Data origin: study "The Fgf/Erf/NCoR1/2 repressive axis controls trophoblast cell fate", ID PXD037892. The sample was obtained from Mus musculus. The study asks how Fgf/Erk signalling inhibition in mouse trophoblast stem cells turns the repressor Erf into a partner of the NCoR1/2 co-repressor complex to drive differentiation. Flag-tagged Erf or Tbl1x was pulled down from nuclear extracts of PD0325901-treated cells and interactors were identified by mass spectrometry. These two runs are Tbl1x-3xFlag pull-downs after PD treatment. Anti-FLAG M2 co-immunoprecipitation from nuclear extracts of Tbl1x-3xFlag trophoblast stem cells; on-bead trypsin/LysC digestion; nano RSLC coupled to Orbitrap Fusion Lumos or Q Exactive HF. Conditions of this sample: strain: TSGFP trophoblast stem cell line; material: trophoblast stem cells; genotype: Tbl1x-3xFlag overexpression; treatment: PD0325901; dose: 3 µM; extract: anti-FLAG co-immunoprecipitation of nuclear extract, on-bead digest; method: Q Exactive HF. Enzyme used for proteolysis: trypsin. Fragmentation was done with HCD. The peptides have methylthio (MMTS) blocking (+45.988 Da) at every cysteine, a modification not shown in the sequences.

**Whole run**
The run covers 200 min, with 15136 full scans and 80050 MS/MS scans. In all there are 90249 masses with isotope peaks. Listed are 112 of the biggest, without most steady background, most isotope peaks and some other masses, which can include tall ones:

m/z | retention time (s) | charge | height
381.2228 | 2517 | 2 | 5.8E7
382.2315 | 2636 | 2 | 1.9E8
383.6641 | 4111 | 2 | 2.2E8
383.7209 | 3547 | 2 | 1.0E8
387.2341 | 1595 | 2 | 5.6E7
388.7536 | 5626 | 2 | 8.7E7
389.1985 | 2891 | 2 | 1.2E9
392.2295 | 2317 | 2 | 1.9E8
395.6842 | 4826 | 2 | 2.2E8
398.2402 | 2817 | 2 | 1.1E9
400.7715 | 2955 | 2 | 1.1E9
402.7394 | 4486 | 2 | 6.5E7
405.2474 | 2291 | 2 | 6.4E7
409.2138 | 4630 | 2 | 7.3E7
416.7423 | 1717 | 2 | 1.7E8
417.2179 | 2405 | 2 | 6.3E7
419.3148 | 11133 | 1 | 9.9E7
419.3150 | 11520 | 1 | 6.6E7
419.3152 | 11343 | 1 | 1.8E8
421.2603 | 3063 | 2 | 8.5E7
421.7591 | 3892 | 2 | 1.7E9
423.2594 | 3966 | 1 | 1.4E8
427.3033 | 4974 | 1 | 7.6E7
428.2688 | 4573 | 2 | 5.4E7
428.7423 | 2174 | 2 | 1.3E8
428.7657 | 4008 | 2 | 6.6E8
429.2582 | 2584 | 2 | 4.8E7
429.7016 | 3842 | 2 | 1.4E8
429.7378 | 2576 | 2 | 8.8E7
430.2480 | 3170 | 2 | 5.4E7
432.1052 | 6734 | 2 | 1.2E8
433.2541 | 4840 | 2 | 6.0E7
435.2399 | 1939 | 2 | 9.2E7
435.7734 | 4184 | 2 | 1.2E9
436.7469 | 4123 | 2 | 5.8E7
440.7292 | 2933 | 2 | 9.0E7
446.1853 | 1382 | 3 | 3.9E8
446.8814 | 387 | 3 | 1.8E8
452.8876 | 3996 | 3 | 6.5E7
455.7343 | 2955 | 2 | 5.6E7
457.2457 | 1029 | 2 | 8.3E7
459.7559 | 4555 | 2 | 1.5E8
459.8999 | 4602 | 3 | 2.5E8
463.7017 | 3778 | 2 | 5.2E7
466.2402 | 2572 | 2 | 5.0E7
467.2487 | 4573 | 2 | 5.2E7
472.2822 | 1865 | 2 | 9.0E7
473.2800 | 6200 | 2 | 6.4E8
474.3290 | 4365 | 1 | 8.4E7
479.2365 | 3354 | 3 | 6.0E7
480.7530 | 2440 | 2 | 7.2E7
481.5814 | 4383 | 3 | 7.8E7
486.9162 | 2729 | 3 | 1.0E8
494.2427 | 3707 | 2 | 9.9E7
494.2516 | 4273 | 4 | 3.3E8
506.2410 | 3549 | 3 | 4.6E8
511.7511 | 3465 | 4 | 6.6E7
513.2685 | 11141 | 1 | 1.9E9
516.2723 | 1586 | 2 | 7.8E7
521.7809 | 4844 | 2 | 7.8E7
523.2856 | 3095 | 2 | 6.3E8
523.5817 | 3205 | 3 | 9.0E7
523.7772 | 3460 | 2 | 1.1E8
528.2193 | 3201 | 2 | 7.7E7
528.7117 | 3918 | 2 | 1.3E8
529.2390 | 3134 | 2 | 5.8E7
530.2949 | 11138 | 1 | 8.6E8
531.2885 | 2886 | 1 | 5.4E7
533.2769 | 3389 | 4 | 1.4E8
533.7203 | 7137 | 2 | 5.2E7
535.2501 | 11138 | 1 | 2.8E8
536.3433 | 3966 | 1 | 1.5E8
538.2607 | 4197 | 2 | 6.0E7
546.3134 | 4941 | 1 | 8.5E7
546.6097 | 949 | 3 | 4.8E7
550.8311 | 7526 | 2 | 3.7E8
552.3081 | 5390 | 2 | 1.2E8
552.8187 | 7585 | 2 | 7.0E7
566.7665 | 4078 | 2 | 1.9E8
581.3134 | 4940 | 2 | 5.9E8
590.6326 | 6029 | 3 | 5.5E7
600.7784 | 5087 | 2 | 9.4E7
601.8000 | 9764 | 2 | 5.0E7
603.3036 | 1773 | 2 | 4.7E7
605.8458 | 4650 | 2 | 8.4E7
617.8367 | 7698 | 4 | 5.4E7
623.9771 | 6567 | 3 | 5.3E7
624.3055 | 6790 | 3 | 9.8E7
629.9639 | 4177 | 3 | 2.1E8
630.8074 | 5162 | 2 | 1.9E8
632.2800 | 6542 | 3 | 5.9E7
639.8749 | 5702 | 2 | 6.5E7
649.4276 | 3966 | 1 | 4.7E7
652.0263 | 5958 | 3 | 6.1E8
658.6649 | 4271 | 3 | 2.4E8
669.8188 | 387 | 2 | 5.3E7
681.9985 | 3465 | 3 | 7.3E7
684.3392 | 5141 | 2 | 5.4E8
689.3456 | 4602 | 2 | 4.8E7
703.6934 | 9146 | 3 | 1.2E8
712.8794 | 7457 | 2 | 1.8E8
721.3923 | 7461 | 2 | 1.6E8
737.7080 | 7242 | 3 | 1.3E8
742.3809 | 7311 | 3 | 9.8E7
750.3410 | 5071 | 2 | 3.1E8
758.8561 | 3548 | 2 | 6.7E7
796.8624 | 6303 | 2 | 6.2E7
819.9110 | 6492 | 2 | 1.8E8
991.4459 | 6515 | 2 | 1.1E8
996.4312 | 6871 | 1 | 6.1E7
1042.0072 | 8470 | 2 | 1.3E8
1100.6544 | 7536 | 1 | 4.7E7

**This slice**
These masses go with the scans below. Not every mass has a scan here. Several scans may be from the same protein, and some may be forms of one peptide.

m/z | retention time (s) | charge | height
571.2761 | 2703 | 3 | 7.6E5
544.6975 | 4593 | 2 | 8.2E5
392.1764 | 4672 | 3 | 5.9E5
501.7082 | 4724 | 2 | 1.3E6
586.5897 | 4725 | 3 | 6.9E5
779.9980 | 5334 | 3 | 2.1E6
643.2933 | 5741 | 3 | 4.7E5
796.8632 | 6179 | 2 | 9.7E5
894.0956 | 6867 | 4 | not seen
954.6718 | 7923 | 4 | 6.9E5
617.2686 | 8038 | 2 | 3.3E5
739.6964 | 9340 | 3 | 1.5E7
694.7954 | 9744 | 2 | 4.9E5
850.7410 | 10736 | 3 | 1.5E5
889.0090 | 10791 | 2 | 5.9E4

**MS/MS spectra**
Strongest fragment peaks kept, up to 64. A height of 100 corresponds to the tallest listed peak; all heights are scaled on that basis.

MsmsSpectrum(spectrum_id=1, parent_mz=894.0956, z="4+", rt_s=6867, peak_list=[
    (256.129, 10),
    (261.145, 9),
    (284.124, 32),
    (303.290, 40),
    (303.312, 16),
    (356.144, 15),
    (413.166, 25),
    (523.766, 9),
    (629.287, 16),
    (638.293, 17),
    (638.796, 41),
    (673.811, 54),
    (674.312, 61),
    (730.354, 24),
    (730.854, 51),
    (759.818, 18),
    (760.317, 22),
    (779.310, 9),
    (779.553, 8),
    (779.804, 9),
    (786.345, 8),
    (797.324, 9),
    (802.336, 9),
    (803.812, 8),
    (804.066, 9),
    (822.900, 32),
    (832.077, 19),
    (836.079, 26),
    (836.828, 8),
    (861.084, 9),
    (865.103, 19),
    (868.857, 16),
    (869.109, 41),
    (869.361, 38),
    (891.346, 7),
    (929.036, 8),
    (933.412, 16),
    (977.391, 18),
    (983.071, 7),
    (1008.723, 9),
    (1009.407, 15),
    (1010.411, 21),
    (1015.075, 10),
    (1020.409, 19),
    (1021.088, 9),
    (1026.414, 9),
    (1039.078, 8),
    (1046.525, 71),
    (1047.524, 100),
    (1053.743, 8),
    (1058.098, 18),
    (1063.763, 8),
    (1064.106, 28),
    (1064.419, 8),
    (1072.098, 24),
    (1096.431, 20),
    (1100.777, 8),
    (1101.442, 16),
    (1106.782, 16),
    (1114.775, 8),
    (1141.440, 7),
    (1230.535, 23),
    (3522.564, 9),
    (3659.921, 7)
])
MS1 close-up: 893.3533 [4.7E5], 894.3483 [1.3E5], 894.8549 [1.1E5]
Annotated peaks: none made
Best match: no confident match

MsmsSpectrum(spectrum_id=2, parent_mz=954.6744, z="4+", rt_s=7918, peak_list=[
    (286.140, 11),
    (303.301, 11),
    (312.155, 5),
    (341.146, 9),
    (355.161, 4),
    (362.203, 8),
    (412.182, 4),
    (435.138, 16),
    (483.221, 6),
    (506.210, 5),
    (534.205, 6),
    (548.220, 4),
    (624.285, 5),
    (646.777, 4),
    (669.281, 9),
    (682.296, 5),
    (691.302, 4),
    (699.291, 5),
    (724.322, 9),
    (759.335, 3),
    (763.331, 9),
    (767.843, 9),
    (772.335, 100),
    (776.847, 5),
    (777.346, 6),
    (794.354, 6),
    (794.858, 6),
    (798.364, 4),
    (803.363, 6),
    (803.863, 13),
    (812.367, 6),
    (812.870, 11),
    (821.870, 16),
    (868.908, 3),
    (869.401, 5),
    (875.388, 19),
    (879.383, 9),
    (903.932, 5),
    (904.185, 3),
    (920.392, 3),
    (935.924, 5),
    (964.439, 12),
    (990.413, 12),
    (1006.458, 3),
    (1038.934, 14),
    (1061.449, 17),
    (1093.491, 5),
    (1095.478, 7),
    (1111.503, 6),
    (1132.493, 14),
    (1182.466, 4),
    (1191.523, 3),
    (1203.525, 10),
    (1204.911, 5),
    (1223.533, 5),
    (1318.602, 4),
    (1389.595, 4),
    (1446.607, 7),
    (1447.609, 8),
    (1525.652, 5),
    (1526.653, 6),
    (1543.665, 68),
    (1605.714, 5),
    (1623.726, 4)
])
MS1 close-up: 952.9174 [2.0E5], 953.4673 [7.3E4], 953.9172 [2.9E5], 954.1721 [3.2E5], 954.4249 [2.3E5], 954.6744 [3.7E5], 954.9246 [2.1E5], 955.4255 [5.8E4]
Annotated peaks:
  362.203 y3 +SQK
  624.285 y5 +CL
  875.388 y8 +GGH
  990.413 y9 +D
  1061.449 y10 +A
  1132.493 y11 +A
  1203.525 y12 +A
  1389.595 y14 +GE
  1446.607 y15 +G
  1543.665 y16 +P
  772.335 y16 2+
  821.870 y17 2+ +V
  879.383 y18 2+ +D
  935.924 y19 2+ +L
  964.439 y20 2+ +G
  1038.934 y21 2+ +C
  1095.478 y22 2+ +L
  1111.503 b11
  776.847 b15 2+
  1623.726 b16 +A
  812.367 b16 2+
  868.908 b17 2+ +L
  1525.652 y16-H2O
  763.331 y16-H2O 2+
  812.870 y17-H2O 2+
  312.155 b3-H2O
  699.291 b7-H2O
  798.364 b8-H2O
  869.401 b9-H2O
  1006.458 b10-H2O
  1093.491 b11-H2O
  1191.523 b12-NH3
  1318.602 b13-H2O
  724.322 b14-H2O 2+
  767.843 b15-H2O 2+
  1605.714 b16-H2O
  803.363 b16-H2O 2+
  286.140 internal DVA
  341.146 internal PGGE
  355.161 internal PQE
  412.182 internal PGGEA
  435.138 internal CGLD
  483.221 internal PGGEAA
  777.346 b15 2+ M+1
  803.863 b16-H2O 2+ M+1
  1447.609 y15 M+1
  1526.653 y16-H2O M+1
Best match: ELSSGQDVAHSPQESALCGLDVPGGEAAADGGHCLSQK at M+3
Confidence: high
Protein: RNA N(6)-adenosine-methyltransferase METTL16 (Mettl16, Q9CQG2)

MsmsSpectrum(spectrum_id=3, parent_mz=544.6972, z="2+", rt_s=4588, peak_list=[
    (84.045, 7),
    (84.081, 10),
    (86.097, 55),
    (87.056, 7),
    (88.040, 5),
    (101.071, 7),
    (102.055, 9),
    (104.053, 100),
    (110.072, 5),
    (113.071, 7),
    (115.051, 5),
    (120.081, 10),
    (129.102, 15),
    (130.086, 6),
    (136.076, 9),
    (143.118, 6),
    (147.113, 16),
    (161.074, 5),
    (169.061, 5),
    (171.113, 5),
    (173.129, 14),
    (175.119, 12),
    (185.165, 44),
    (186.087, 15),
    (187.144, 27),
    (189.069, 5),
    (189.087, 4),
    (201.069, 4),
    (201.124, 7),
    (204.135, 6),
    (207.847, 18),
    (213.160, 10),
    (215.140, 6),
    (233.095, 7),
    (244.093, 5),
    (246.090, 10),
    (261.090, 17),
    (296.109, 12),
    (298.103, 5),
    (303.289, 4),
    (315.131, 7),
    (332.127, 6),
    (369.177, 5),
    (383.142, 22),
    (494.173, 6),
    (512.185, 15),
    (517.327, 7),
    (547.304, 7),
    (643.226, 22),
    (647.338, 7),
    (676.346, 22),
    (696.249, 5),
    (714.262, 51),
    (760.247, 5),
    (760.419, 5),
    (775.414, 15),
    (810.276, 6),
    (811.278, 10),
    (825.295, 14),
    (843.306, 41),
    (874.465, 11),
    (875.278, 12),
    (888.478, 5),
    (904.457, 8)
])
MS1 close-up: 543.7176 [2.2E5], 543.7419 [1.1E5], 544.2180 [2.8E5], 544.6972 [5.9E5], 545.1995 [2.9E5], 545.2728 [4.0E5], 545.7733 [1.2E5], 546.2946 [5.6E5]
Annotated peaks:
  147.113 y1 +K
  296.109 y2 +C
  383.142 y3 +S
  512.185 y4 +E
  643.226 y5 +M
  714.262 y6 +A
  843.306 y7 +E
  115.051 b2 +GG
  246.090 b3 +M
  129.102 y1-H2O
  130.086 y1-NH3
  494.173 y4-H2O
  696.249 y6-H2O
  825.295 y7-H2O
  87.056 a2
  332.127 internal MEA
  84.045 imm E-H2O
  84.081 imm K-NH3
  102.055 imm E
  104.053 imm M
Best match: GGMEAMESCK
Confidence: high
Protein: RNA N(6)-adenosine-methyltransferase METTL16 (Mettl16, Q9CQG2)

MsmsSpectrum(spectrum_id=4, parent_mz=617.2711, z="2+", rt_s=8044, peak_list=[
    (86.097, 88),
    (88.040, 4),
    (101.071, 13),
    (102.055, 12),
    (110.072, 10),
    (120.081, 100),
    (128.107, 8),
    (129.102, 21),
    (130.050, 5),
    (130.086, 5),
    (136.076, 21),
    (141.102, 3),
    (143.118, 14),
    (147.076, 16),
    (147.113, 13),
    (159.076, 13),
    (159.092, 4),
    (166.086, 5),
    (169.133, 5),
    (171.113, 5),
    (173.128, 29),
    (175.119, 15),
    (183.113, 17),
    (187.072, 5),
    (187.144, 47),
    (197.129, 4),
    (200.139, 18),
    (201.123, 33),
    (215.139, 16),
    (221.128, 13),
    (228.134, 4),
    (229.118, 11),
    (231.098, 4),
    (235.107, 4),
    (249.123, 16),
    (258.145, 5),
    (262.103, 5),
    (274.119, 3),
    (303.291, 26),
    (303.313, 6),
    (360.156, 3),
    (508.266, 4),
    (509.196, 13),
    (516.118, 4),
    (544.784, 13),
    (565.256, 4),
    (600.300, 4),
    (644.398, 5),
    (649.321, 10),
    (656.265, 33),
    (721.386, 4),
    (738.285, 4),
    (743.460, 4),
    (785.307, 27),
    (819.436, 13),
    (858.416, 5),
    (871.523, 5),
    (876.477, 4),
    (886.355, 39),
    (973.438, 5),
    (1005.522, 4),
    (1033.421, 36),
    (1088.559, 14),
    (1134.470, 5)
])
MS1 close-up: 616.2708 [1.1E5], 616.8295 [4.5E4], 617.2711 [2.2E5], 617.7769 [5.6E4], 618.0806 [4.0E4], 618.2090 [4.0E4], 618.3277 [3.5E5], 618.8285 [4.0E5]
Annotated peaks:
  175.119 y1 +R
  509.196 y4 +CQG
  656.265 y5 +F
  785.307 y6 +E
  886.355 y7 +T
  1033.421 y8 +F
  1134.470 y9 +T
  201.123 b2 +VT
  183.113 b2-H2O
  173.128 a2
  101.071 imm Q
  102.055 imm E
  120.081 imm F
Best match: VTFTEFCQGR
Confidence: high
Protein: RNA N(6)-adenosine-methyltransferase METTL16 (Mettl16, Q9CQG2)

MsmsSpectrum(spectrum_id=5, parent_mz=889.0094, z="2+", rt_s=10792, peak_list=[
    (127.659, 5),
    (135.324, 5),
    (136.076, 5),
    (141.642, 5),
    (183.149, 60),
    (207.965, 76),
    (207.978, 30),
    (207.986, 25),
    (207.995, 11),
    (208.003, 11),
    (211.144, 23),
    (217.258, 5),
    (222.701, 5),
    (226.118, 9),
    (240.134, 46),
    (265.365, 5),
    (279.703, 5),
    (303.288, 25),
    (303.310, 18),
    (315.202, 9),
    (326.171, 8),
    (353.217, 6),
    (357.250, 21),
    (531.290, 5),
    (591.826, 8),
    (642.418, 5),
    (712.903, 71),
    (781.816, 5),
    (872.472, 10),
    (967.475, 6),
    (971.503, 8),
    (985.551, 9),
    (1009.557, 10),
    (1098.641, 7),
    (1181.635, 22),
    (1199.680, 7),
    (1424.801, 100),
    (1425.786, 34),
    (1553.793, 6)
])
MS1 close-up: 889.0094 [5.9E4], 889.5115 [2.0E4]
Annotated peaks:
  315.202 y3 +PAK
  642.418 y6 +LIT
  872.472 y8 +DD
  985.551 y9 +L
  1098.641 y10 +L
  1199.680 y11 +T
  1424.801 y14 +PGA
  712.903 y14 2+
  240.134 b3 +AAP
  353.217 b4 +I
  226.118 internal PGA
Best match: AAPIPGATLLDDLITPAK
Confidence: fairly high
Protein: G patch domain-containing protein 1 (Gpatch1, Q9DBM1)

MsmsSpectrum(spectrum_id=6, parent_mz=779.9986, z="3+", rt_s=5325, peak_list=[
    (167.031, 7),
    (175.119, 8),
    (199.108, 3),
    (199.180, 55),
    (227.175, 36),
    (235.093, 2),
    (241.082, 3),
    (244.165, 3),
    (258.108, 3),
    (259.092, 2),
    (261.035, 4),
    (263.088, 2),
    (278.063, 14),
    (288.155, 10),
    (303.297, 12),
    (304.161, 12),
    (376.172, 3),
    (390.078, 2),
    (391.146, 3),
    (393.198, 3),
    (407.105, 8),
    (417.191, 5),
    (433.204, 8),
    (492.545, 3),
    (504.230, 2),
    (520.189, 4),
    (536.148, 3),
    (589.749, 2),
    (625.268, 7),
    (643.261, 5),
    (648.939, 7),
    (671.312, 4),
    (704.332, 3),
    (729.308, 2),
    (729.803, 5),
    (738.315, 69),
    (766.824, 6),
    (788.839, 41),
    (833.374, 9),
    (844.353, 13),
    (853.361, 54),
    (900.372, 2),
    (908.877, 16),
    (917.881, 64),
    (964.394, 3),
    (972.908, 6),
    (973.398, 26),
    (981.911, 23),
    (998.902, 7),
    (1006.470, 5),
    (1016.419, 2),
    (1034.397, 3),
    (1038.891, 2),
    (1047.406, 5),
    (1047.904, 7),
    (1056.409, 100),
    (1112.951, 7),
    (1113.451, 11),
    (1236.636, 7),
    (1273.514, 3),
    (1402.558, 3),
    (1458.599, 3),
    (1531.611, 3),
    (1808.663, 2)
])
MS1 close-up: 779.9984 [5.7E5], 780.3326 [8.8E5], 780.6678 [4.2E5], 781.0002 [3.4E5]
Annotated peaks:
  175.119 y1 +R
  304.161 y2 +E
  433.204 y3 +E
  704.332 y5 +RD
  833.374 y6 +E
  417.191 y6 2+
  589.749 y9 2+ +TED
  625.268 y10 2+ +A
  738.315 y12 2+ +PE
  788.839 y13 2+ +T
  853.361 y14 2+ +E
  917.881 y15 2+ +E
  981.911 y16 2+ +Q
  1056.409 y17 2+ +C
  1112.951 y18 2+ +L
  227.175 b2 +LL
  376.172 b3 +C
  504.230 b4 +Q
  1458.599 y12-NH3
  729.308 y12-H2O 2+
  729.803 y12-NH3 2+
  844.353 y14-H2O 2+
  908.877 y15-H2O 2+
  972.908 y16-H2O 2+
  973.398 y16-NH3 2+
  1047.406 y17-H2O 2+
  1047.904 y17-NH3 2+
  199.180 a2
  199.108 internal TP
  235.093 internal LC-CO
  241.082 internal EE-H2O
  258.108 internal QE
  259.092 internal EE
  263.088 internal LC
  278.063 internal CQ
  391.146 internal LCQ
  407.105 internal CQE
  520.189 internal LCQE
  536.148 internal CQEE
  643.261 internal PEATED
  1113.451 y18 2+ M+1
Best match: LLCQEETPEATEDERDEER
Confidence: high
Protein: RNA N(6)-adenosine-methyltransferase METTL16 (Mettl16, Q9CQG2)

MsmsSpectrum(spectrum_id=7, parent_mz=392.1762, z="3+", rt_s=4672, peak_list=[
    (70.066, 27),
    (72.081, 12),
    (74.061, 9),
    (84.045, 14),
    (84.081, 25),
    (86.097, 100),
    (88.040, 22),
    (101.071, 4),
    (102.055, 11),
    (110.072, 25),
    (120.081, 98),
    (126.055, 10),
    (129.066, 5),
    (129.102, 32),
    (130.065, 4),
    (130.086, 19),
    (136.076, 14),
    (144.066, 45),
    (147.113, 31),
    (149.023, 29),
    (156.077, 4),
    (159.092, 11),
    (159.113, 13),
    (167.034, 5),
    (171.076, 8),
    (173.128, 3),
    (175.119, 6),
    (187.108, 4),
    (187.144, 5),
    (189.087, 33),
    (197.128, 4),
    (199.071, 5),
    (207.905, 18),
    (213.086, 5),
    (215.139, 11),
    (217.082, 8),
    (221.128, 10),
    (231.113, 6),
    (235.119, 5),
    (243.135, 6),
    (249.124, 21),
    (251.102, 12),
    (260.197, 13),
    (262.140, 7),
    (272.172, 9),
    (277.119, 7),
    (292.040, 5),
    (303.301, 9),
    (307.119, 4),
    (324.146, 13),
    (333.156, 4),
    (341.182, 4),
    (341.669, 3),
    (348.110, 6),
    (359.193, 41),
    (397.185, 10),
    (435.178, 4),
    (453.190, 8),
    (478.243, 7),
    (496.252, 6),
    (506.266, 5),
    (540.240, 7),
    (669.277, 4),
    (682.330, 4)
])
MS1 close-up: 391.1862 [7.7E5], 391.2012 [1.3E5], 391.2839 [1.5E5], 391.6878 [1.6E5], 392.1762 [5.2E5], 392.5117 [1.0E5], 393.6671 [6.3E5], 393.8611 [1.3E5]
Annotated peaks:
  147.113 y1 +K
  74.061 y1 2+
  262.140 y2 +D
  359.193 y3 +P
  496.252 y4 +H
  682.330 y5 +W
  341.669 y5 2+
  217.082 b2 +DT
  129.102 y1-H2O
  130.086 y1-NH3
  341.182 y3-H2O
  478.243 y4-H2O
  333.156 y5-NH3 2+
  397.185 y6-H2O 2+
  199.071 b2-H2O
  88.040 a1
  189.087 a2
  213.086 internal PD
  221.128 internal TF-CO
  231.113 internal TF-H2O
  235.119 internal HP
  249.124 internal TF
  277.119 internal FE
  324.146 internal WH
  435.178 internal EWH-H2O
  453.190 internal EWH
  70.066 imm P
  84.045 imm E-H2O
  84.081 imm K-NH3
  102.055 imm E
  110.072 imm H
  120.081 imm F
  159.092 imm W
Best match: DTFEWHPDK
Confidence: high
Protein: G patch domain-containing protein 1 (Gpatch1, Q9DBM1)

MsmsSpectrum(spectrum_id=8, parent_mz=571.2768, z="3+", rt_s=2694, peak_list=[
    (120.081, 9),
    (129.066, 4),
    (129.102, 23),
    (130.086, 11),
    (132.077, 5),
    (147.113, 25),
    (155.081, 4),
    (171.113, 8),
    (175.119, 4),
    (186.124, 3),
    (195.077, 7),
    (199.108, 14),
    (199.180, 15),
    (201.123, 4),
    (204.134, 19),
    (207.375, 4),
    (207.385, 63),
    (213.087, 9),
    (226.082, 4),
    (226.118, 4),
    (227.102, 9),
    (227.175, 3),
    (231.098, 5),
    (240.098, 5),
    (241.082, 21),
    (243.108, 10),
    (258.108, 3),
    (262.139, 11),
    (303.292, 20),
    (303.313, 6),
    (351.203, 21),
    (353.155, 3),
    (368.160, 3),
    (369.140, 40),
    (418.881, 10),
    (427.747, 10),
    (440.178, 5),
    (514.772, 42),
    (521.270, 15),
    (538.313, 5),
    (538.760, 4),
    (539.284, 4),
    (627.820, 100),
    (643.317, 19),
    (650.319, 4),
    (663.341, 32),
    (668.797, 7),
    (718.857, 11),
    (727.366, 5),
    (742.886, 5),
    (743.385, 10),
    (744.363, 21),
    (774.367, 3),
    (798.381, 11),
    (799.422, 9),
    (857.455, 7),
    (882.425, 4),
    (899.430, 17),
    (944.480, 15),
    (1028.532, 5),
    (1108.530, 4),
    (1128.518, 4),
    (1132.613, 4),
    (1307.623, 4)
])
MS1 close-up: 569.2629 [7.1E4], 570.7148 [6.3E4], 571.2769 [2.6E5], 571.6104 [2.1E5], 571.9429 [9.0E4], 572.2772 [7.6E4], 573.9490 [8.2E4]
Annotated peaks:
  147.113 y1 +K
  262.139 y2 +D
  1028.532 y9
  514.772 y9 2+
  627.820 y11 2+ +PE
  663.341 y12 2+ +A
  727.366 y13 2+ +Q
  129.102 y1-H2O
  130.086 y1-NH3
  718.857 y13-NH3 2+
  241.082 b2-H2O
  369.140 b3-H2O
  440.178 b4-H2O
  231.098 a2
Best match: EEQAPEPRPDTTVDK
Confidence: fairly high
Protein: G patch domain-containing protein 1 (Gpatch1, Q9DBM1)

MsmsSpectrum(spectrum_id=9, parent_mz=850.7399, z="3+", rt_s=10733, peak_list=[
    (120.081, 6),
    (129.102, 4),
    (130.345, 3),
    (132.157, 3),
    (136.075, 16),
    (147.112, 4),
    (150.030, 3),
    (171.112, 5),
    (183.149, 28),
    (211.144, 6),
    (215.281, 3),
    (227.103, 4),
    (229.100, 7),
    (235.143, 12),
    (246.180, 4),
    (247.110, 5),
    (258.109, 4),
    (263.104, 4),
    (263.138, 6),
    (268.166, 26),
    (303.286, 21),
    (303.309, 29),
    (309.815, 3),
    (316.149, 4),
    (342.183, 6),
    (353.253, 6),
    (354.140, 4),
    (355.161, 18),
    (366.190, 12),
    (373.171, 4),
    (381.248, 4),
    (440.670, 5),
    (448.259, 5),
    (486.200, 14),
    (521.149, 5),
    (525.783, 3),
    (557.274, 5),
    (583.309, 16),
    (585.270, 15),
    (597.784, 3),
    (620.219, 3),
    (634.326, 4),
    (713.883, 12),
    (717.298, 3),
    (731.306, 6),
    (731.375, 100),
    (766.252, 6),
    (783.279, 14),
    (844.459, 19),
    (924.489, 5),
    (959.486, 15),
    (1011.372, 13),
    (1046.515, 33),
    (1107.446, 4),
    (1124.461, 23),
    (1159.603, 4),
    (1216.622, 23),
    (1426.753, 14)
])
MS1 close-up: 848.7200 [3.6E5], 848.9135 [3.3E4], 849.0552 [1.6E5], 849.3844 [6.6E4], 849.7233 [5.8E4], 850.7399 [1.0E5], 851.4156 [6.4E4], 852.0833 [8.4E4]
Annotated peaks:
  147.112 y1 +K
  246.180 y2 +V
  448.259 y4 +AM
  634.326 y6 +GE
  731.375 y7 +P
  366.190 y7 2+
  844.459 y8 +I
  959.486 y9 +D
  1046.515 y10 +S
  1159.603 y11 +L
  1216.622 y12 +G
  1426.753 y14 +PI
  713.883 y14 2+
  263.138 b2 +VY
  783.279 b6
  1011.372 b8 +PM
  1124.461 b9 +L
  129.102 y1-H2O
  766.252 b6-NH3
  235.143 a2
  171.112 internal IG
  183.149 internal LP-CO
  211.144 internal LP
  229.100 internal PM
  258.109 internal GEA
  268.166 internal PIG
  316.149 internal LSD
  342.183 internal PML
  355.161 internal PGEA
  373.171 internal GLSD
  381.248 internal LPIG
  486.200 internal PGEAM
  521.149 internal CENQ
  583.309 internal PIGLSD
  585.270 internal PGEAMV
  136.075 imm Y
Best match: VYCENQPMLPIGLSDIPGEAMVK
Confidence: high
Protein: Casein kinase II subunit beta (Csnk2b, P67871)

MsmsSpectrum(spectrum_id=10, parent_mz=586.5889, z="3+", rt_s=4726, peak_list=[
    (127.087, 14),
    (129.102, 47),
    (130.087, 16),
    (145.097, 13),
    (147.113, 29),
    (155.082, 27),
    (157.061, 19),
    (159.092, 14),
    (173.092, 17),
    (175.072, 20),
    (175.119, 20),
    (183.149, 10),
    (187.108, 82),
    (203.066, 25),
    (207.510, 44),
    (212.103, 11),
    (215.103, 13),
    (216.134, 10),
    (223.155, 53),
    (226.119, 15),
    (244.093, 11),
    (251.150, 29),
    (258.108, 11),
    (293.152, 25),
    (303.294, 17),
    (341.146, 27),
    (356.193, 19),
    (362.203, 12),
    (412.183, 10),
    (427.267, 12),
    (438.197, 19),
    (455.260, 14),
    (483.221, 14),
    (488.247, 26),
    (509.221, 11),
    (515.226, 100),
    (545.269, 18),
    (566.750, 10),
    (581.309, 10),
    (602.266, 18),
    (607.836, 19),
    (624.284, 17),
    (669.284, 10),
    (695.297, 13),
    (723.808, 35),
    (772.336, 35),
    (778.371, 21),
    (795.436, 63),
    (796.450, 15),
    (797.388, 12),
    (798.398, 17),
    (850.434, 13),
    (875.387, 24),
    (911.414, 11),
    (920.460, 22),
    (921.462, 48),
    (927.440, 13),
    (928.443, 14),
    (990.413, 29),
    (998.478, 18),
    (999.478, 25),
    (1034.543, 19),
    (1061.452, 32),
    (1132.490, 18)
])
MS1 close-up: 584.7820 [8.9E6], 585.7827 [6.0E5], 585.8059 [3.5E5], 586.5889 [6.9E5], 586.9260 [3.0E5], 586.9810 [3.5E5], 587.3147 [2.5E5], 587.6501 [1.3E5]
Annotated peaks:
  147.113 y1 +K
  362.203 y3 +SQ
  624.284 y5 +CL
  875.387 y8 +GGH
  438.197 y8 2+
  990.413 y9 +D
  1061.452 y10 +A
  1132.490 y11 +A
  566.750 y11 2+
  602.266 y12 2+ +A
  695.297 y14 2+ +GE
  723.808 y15 2+ +G
  772.336 y16 2+ +P
  515.226 y16 3+
  215.103 b2 +DV
  129.102 y1-H2O
  130.087 y1-NH3
  173.092 y3-NH3 2+
  187.108 a2
  212.103 internal PGG
  244.093 internal GGE
  258.108 internal GEA
  341.146 internal PGGE
  412.183 internal PGGEA
  483.221 internal PGGEAA
Best match: DVPGGEAAADGGHCLSQK
Confidence: high
Protein: RNA N(6)-adenosine-methyltransferase METTL16 (Mettl16, Q9CQG2)

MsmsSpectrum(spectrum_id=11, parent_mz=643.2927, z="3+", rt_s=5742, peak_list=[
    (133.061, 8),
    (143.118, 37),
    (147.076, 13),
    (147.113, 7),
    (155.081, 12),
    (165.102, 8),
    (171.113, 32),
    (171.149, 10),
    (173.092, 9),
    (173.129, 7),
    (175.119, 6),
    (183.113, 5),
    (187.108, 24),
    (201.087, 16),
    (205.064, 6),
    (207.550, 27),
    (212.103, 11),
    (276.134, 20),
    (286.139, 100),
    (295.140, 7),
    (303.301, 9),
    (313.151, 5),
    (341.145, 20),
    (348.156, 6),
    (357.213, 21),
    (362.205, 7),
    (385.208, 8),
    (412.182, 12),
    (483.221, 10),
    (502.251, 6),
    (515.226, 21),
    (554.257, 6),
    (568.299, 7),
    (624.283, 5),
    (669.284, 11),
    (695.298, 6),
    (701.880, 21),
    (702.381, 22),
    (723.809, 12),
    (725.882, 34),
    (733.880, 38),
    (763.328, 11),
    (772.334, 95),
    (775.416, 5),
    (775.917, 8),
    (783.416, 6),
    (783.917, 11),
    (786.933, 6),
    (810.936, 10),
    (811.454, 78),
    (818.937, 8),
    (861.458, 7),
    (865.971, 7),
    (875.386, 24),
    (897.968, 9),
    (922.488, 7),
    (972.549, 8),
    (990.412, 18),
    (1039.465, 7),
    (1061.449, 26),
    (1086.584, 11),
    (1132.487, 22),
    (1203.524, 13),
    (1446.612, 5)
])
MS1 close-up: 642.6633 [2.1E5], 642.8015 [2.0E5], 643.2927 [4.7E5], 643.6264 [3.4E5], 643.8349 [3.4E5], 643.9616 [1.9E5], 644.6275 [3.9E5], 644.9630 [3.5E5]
Compared with scan 10, this peptide measures about 170.11 Da heavier. The peaks in common include that scan's y5, y8, y9, y10, y11, y14 2+, y15 2+ and y16 2+. Shifted by that mass: that scan's b2 to 385.208 (b4 here).
Annotated peaks:
  147.113 y1 +K
  362.205 y3 +SQ
  624.283 y5 +CL
  875.386 y8 +GGH
  990.412 y9 +D
  1061.449 y10 +A
  1132.487 y11 +A
  1203.524 y12 +A
  695.298 y14 2+ +GE
  1446.612 y15 +G
  723.809 y15 2+
  772.334 y16 2+ +P
  171.113 b2 +GL
  286.139 b3 +D
  385.208 b4 +V
  173.092 y3-NH3 2+
  763.328 y16-H2O 2+
  143.118 a2
  357.213 a4
  155.081 internal PG
  201.087 internal EA
  212.103 internal PGG
  341.145 internal PGGE
  412.182 internal PGGEA
  483.221 internal PGGEAA
Best match: GLDVPGGEAAADGGHCLSQK
Confidence: high
Protein: RNA N(6)-adenosine-methyltransferase METTL16 (Mettl16, Q9CQG2)

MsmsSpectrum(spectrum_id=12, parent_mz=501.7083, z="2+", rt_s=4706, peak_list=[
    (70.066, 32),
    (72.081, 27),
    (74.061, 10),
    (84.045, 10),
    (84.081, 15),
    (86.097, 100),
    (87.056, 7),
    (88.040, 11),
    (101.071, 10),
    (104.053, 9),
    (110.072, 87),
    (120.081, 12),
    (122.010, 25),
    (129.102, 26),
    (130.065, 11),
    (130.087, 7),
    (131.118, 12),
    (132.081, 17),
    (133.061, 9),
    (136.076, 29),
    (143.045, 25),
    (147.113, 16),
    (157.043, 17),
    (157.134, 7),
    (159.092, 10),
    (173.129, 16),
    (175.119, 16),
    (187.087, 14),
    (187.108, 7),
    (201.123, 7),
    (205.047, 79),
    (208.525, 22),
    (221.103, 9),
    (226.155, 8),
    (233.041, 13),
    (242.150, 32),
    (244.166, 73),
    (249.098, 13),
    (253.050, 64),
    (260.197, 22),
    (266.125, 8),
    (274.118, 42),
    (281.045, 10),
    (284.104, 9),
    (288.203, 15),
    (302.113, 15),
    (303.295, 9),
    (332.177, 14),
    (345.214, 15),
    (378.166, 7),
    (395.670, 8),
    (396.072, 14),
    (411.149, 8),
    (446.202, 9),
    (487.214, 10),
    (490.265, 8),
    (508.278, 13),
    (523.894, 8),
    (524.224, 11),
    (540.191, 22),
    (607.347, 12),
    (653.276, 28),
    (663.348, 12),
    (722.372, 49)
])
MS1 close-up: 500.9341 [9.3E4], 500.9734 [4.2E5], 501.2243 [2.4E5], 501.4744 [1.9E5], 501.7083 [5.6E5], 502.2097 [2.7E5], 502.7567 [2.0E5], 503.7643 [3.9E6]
Annotated peaks:
  147.113 y1 +K
  244.166 y2 +P
  345.214 y3 +T
  508.278 y4 +Y
  607.347 y5 +V
  722.372 y6 +D
  281.045 b2 +CM
  396.072 b3 +D
  129.102 y1-H2O
  130.087 y1-NH3
  226.155 y2-H2O
  490.265 y4-H2O
  122.010 a1
  253.050 a2
  378.166 internal DVY
  70.066 imm P
  72.081 imm V
  74.061 imm T
  84.081 imm K-NH3
  88.040 imm D
  104.053 imm M
  136.076 imm Y
Best match: CMDVYTPK
Confidence: high
Protein: Casein kinase II subunit beta (Csnk2b, P67871)

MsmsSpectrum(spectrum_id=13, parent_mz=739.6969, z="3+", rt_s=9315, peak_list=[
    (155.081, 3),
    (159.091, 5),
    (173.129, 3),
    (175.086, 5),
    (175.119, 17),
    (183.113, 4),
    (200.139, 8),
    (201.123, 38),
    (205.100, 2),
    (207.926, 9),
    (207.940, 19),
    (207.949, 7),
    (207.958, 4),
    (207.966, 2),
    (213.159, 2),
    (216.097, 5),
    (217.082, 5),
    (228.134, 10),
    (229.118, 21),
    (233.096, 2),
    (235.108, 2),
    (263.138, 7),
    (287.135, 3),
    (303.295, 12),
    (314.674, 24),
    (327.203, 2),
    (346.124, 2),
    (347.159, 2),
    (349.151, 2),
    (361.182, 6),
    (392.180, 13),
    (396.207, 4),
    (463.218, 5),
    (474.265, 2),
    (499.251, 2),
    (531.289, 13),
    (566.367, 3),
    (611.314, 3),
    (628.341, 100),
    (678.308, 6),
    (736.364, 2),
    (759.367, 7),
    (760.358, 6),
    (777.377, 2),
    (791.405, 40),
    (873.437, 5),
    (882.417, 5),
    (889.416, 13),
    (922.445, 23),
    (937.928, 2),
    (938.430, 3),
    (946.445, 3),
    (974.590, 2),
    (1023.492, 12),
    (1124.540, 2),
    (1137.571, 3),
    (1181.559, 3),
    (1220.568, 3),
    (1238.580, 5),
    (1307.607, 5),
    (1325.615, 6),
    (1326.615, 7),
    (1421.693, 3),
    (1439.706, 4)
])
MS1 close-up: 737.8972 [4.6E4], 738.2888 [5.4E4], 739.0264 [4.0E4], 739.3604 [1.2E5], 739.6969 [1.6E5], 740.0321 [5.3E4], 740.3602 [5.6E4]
Annotated peaks: none made
Best match: not identified

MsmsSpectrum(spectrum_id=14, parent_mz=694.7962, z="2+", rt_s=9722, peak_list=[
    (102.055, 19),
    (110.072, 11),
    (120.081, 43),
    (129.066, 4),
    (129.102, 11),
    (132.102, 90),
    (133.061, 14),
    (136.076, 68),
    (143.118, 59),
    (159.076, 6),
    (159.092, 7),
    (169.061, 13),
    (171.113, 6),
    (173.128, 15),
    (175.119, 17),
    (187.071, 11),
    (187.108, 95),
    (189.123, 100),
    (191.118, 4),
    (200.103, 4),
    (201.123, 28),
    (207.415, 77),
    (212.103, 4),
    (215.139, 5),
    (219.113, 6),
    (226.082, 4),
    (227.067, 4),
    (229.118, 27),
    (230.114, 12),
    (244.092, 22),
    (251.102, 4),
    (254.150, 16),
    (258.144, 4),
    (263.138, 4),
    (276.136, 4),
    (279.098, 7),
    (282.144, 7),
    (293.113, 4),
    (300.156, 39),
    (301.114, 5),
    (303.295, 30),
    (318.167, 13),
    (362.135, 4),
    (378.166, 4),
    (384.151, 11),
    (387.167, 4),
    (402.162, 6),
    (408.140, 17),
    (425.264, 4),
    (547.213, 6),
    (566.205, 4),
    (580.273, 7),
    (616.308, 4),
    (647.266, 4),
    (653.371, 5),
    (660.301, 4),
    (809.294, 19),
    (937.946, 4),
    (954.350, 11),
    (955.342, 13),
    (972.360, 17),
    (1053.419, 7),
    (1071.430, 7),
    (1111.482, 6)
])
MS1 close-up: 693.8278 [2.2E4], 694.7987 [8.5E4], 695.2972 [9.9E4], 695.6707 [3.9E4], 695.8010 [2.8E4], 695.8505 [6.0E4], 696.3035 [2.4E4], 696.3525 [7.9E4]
Annotated peaks: none made
Best match: unassigned

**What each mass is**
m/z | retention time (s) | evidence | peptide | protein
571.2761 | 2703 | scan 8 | EEQAPEPRPDTTVDK | Gpatch1
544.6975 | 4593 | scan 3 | GGMEAMESCK | Mettl16
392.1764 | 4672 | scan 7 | DTFEWHPDK | Gpatch1
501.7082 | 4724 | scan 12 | CMDVYTPK | Csnk2b
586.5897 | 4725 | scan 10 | DVPGGEAAADGGHCLSQK | Mettl16
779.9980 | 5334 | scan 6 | LLCQEETPEATEDERDEER | Mettl16
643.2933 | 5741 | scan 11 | GLDVPGGEAAADGGHCLSQK | Mettl16
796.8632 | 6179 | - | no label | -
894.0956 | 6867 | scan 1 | no label | -
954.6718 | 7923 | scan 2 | ELSSGQDVAHSPQESALCGLDVPGGEAAADGGHCLSQK at M+3 | Mettl16
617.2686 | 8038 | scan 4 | VTFTEFCQGR | Mettl16
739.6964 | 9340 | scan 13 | no label | -
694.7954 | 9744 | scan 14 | no label | -
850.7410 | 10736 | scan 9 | VYCENQPMLPIGLSDIPGEAMVK | Csnk2b
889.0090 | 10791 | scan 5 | AAPIPGATLLDDLITPAK | Gpatch1

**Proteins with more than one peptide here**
- Scans 2, 3, 4, 6, 10 and 11: 6 peptides of RNA N(6)-adenosine-methyltransferase METTL16 (Mettl16, Q9CQG2). These scans cover residues 270-279 and 415-481 of its 553 residues.
- Scans 5, 7 and 8: 3 peptides of G patch domain-containing protein 1 (Gpatch1, Q9DBM1). These scans cover residues 135-152, 609-617 and 721-735 of its 930 residues.
- Scans 9 and 12: 2 peptides of Casein kinase II subunit beta (Csnk2b, P67871). These scans cover residues 112-134 and 140-147 of its 215 residues.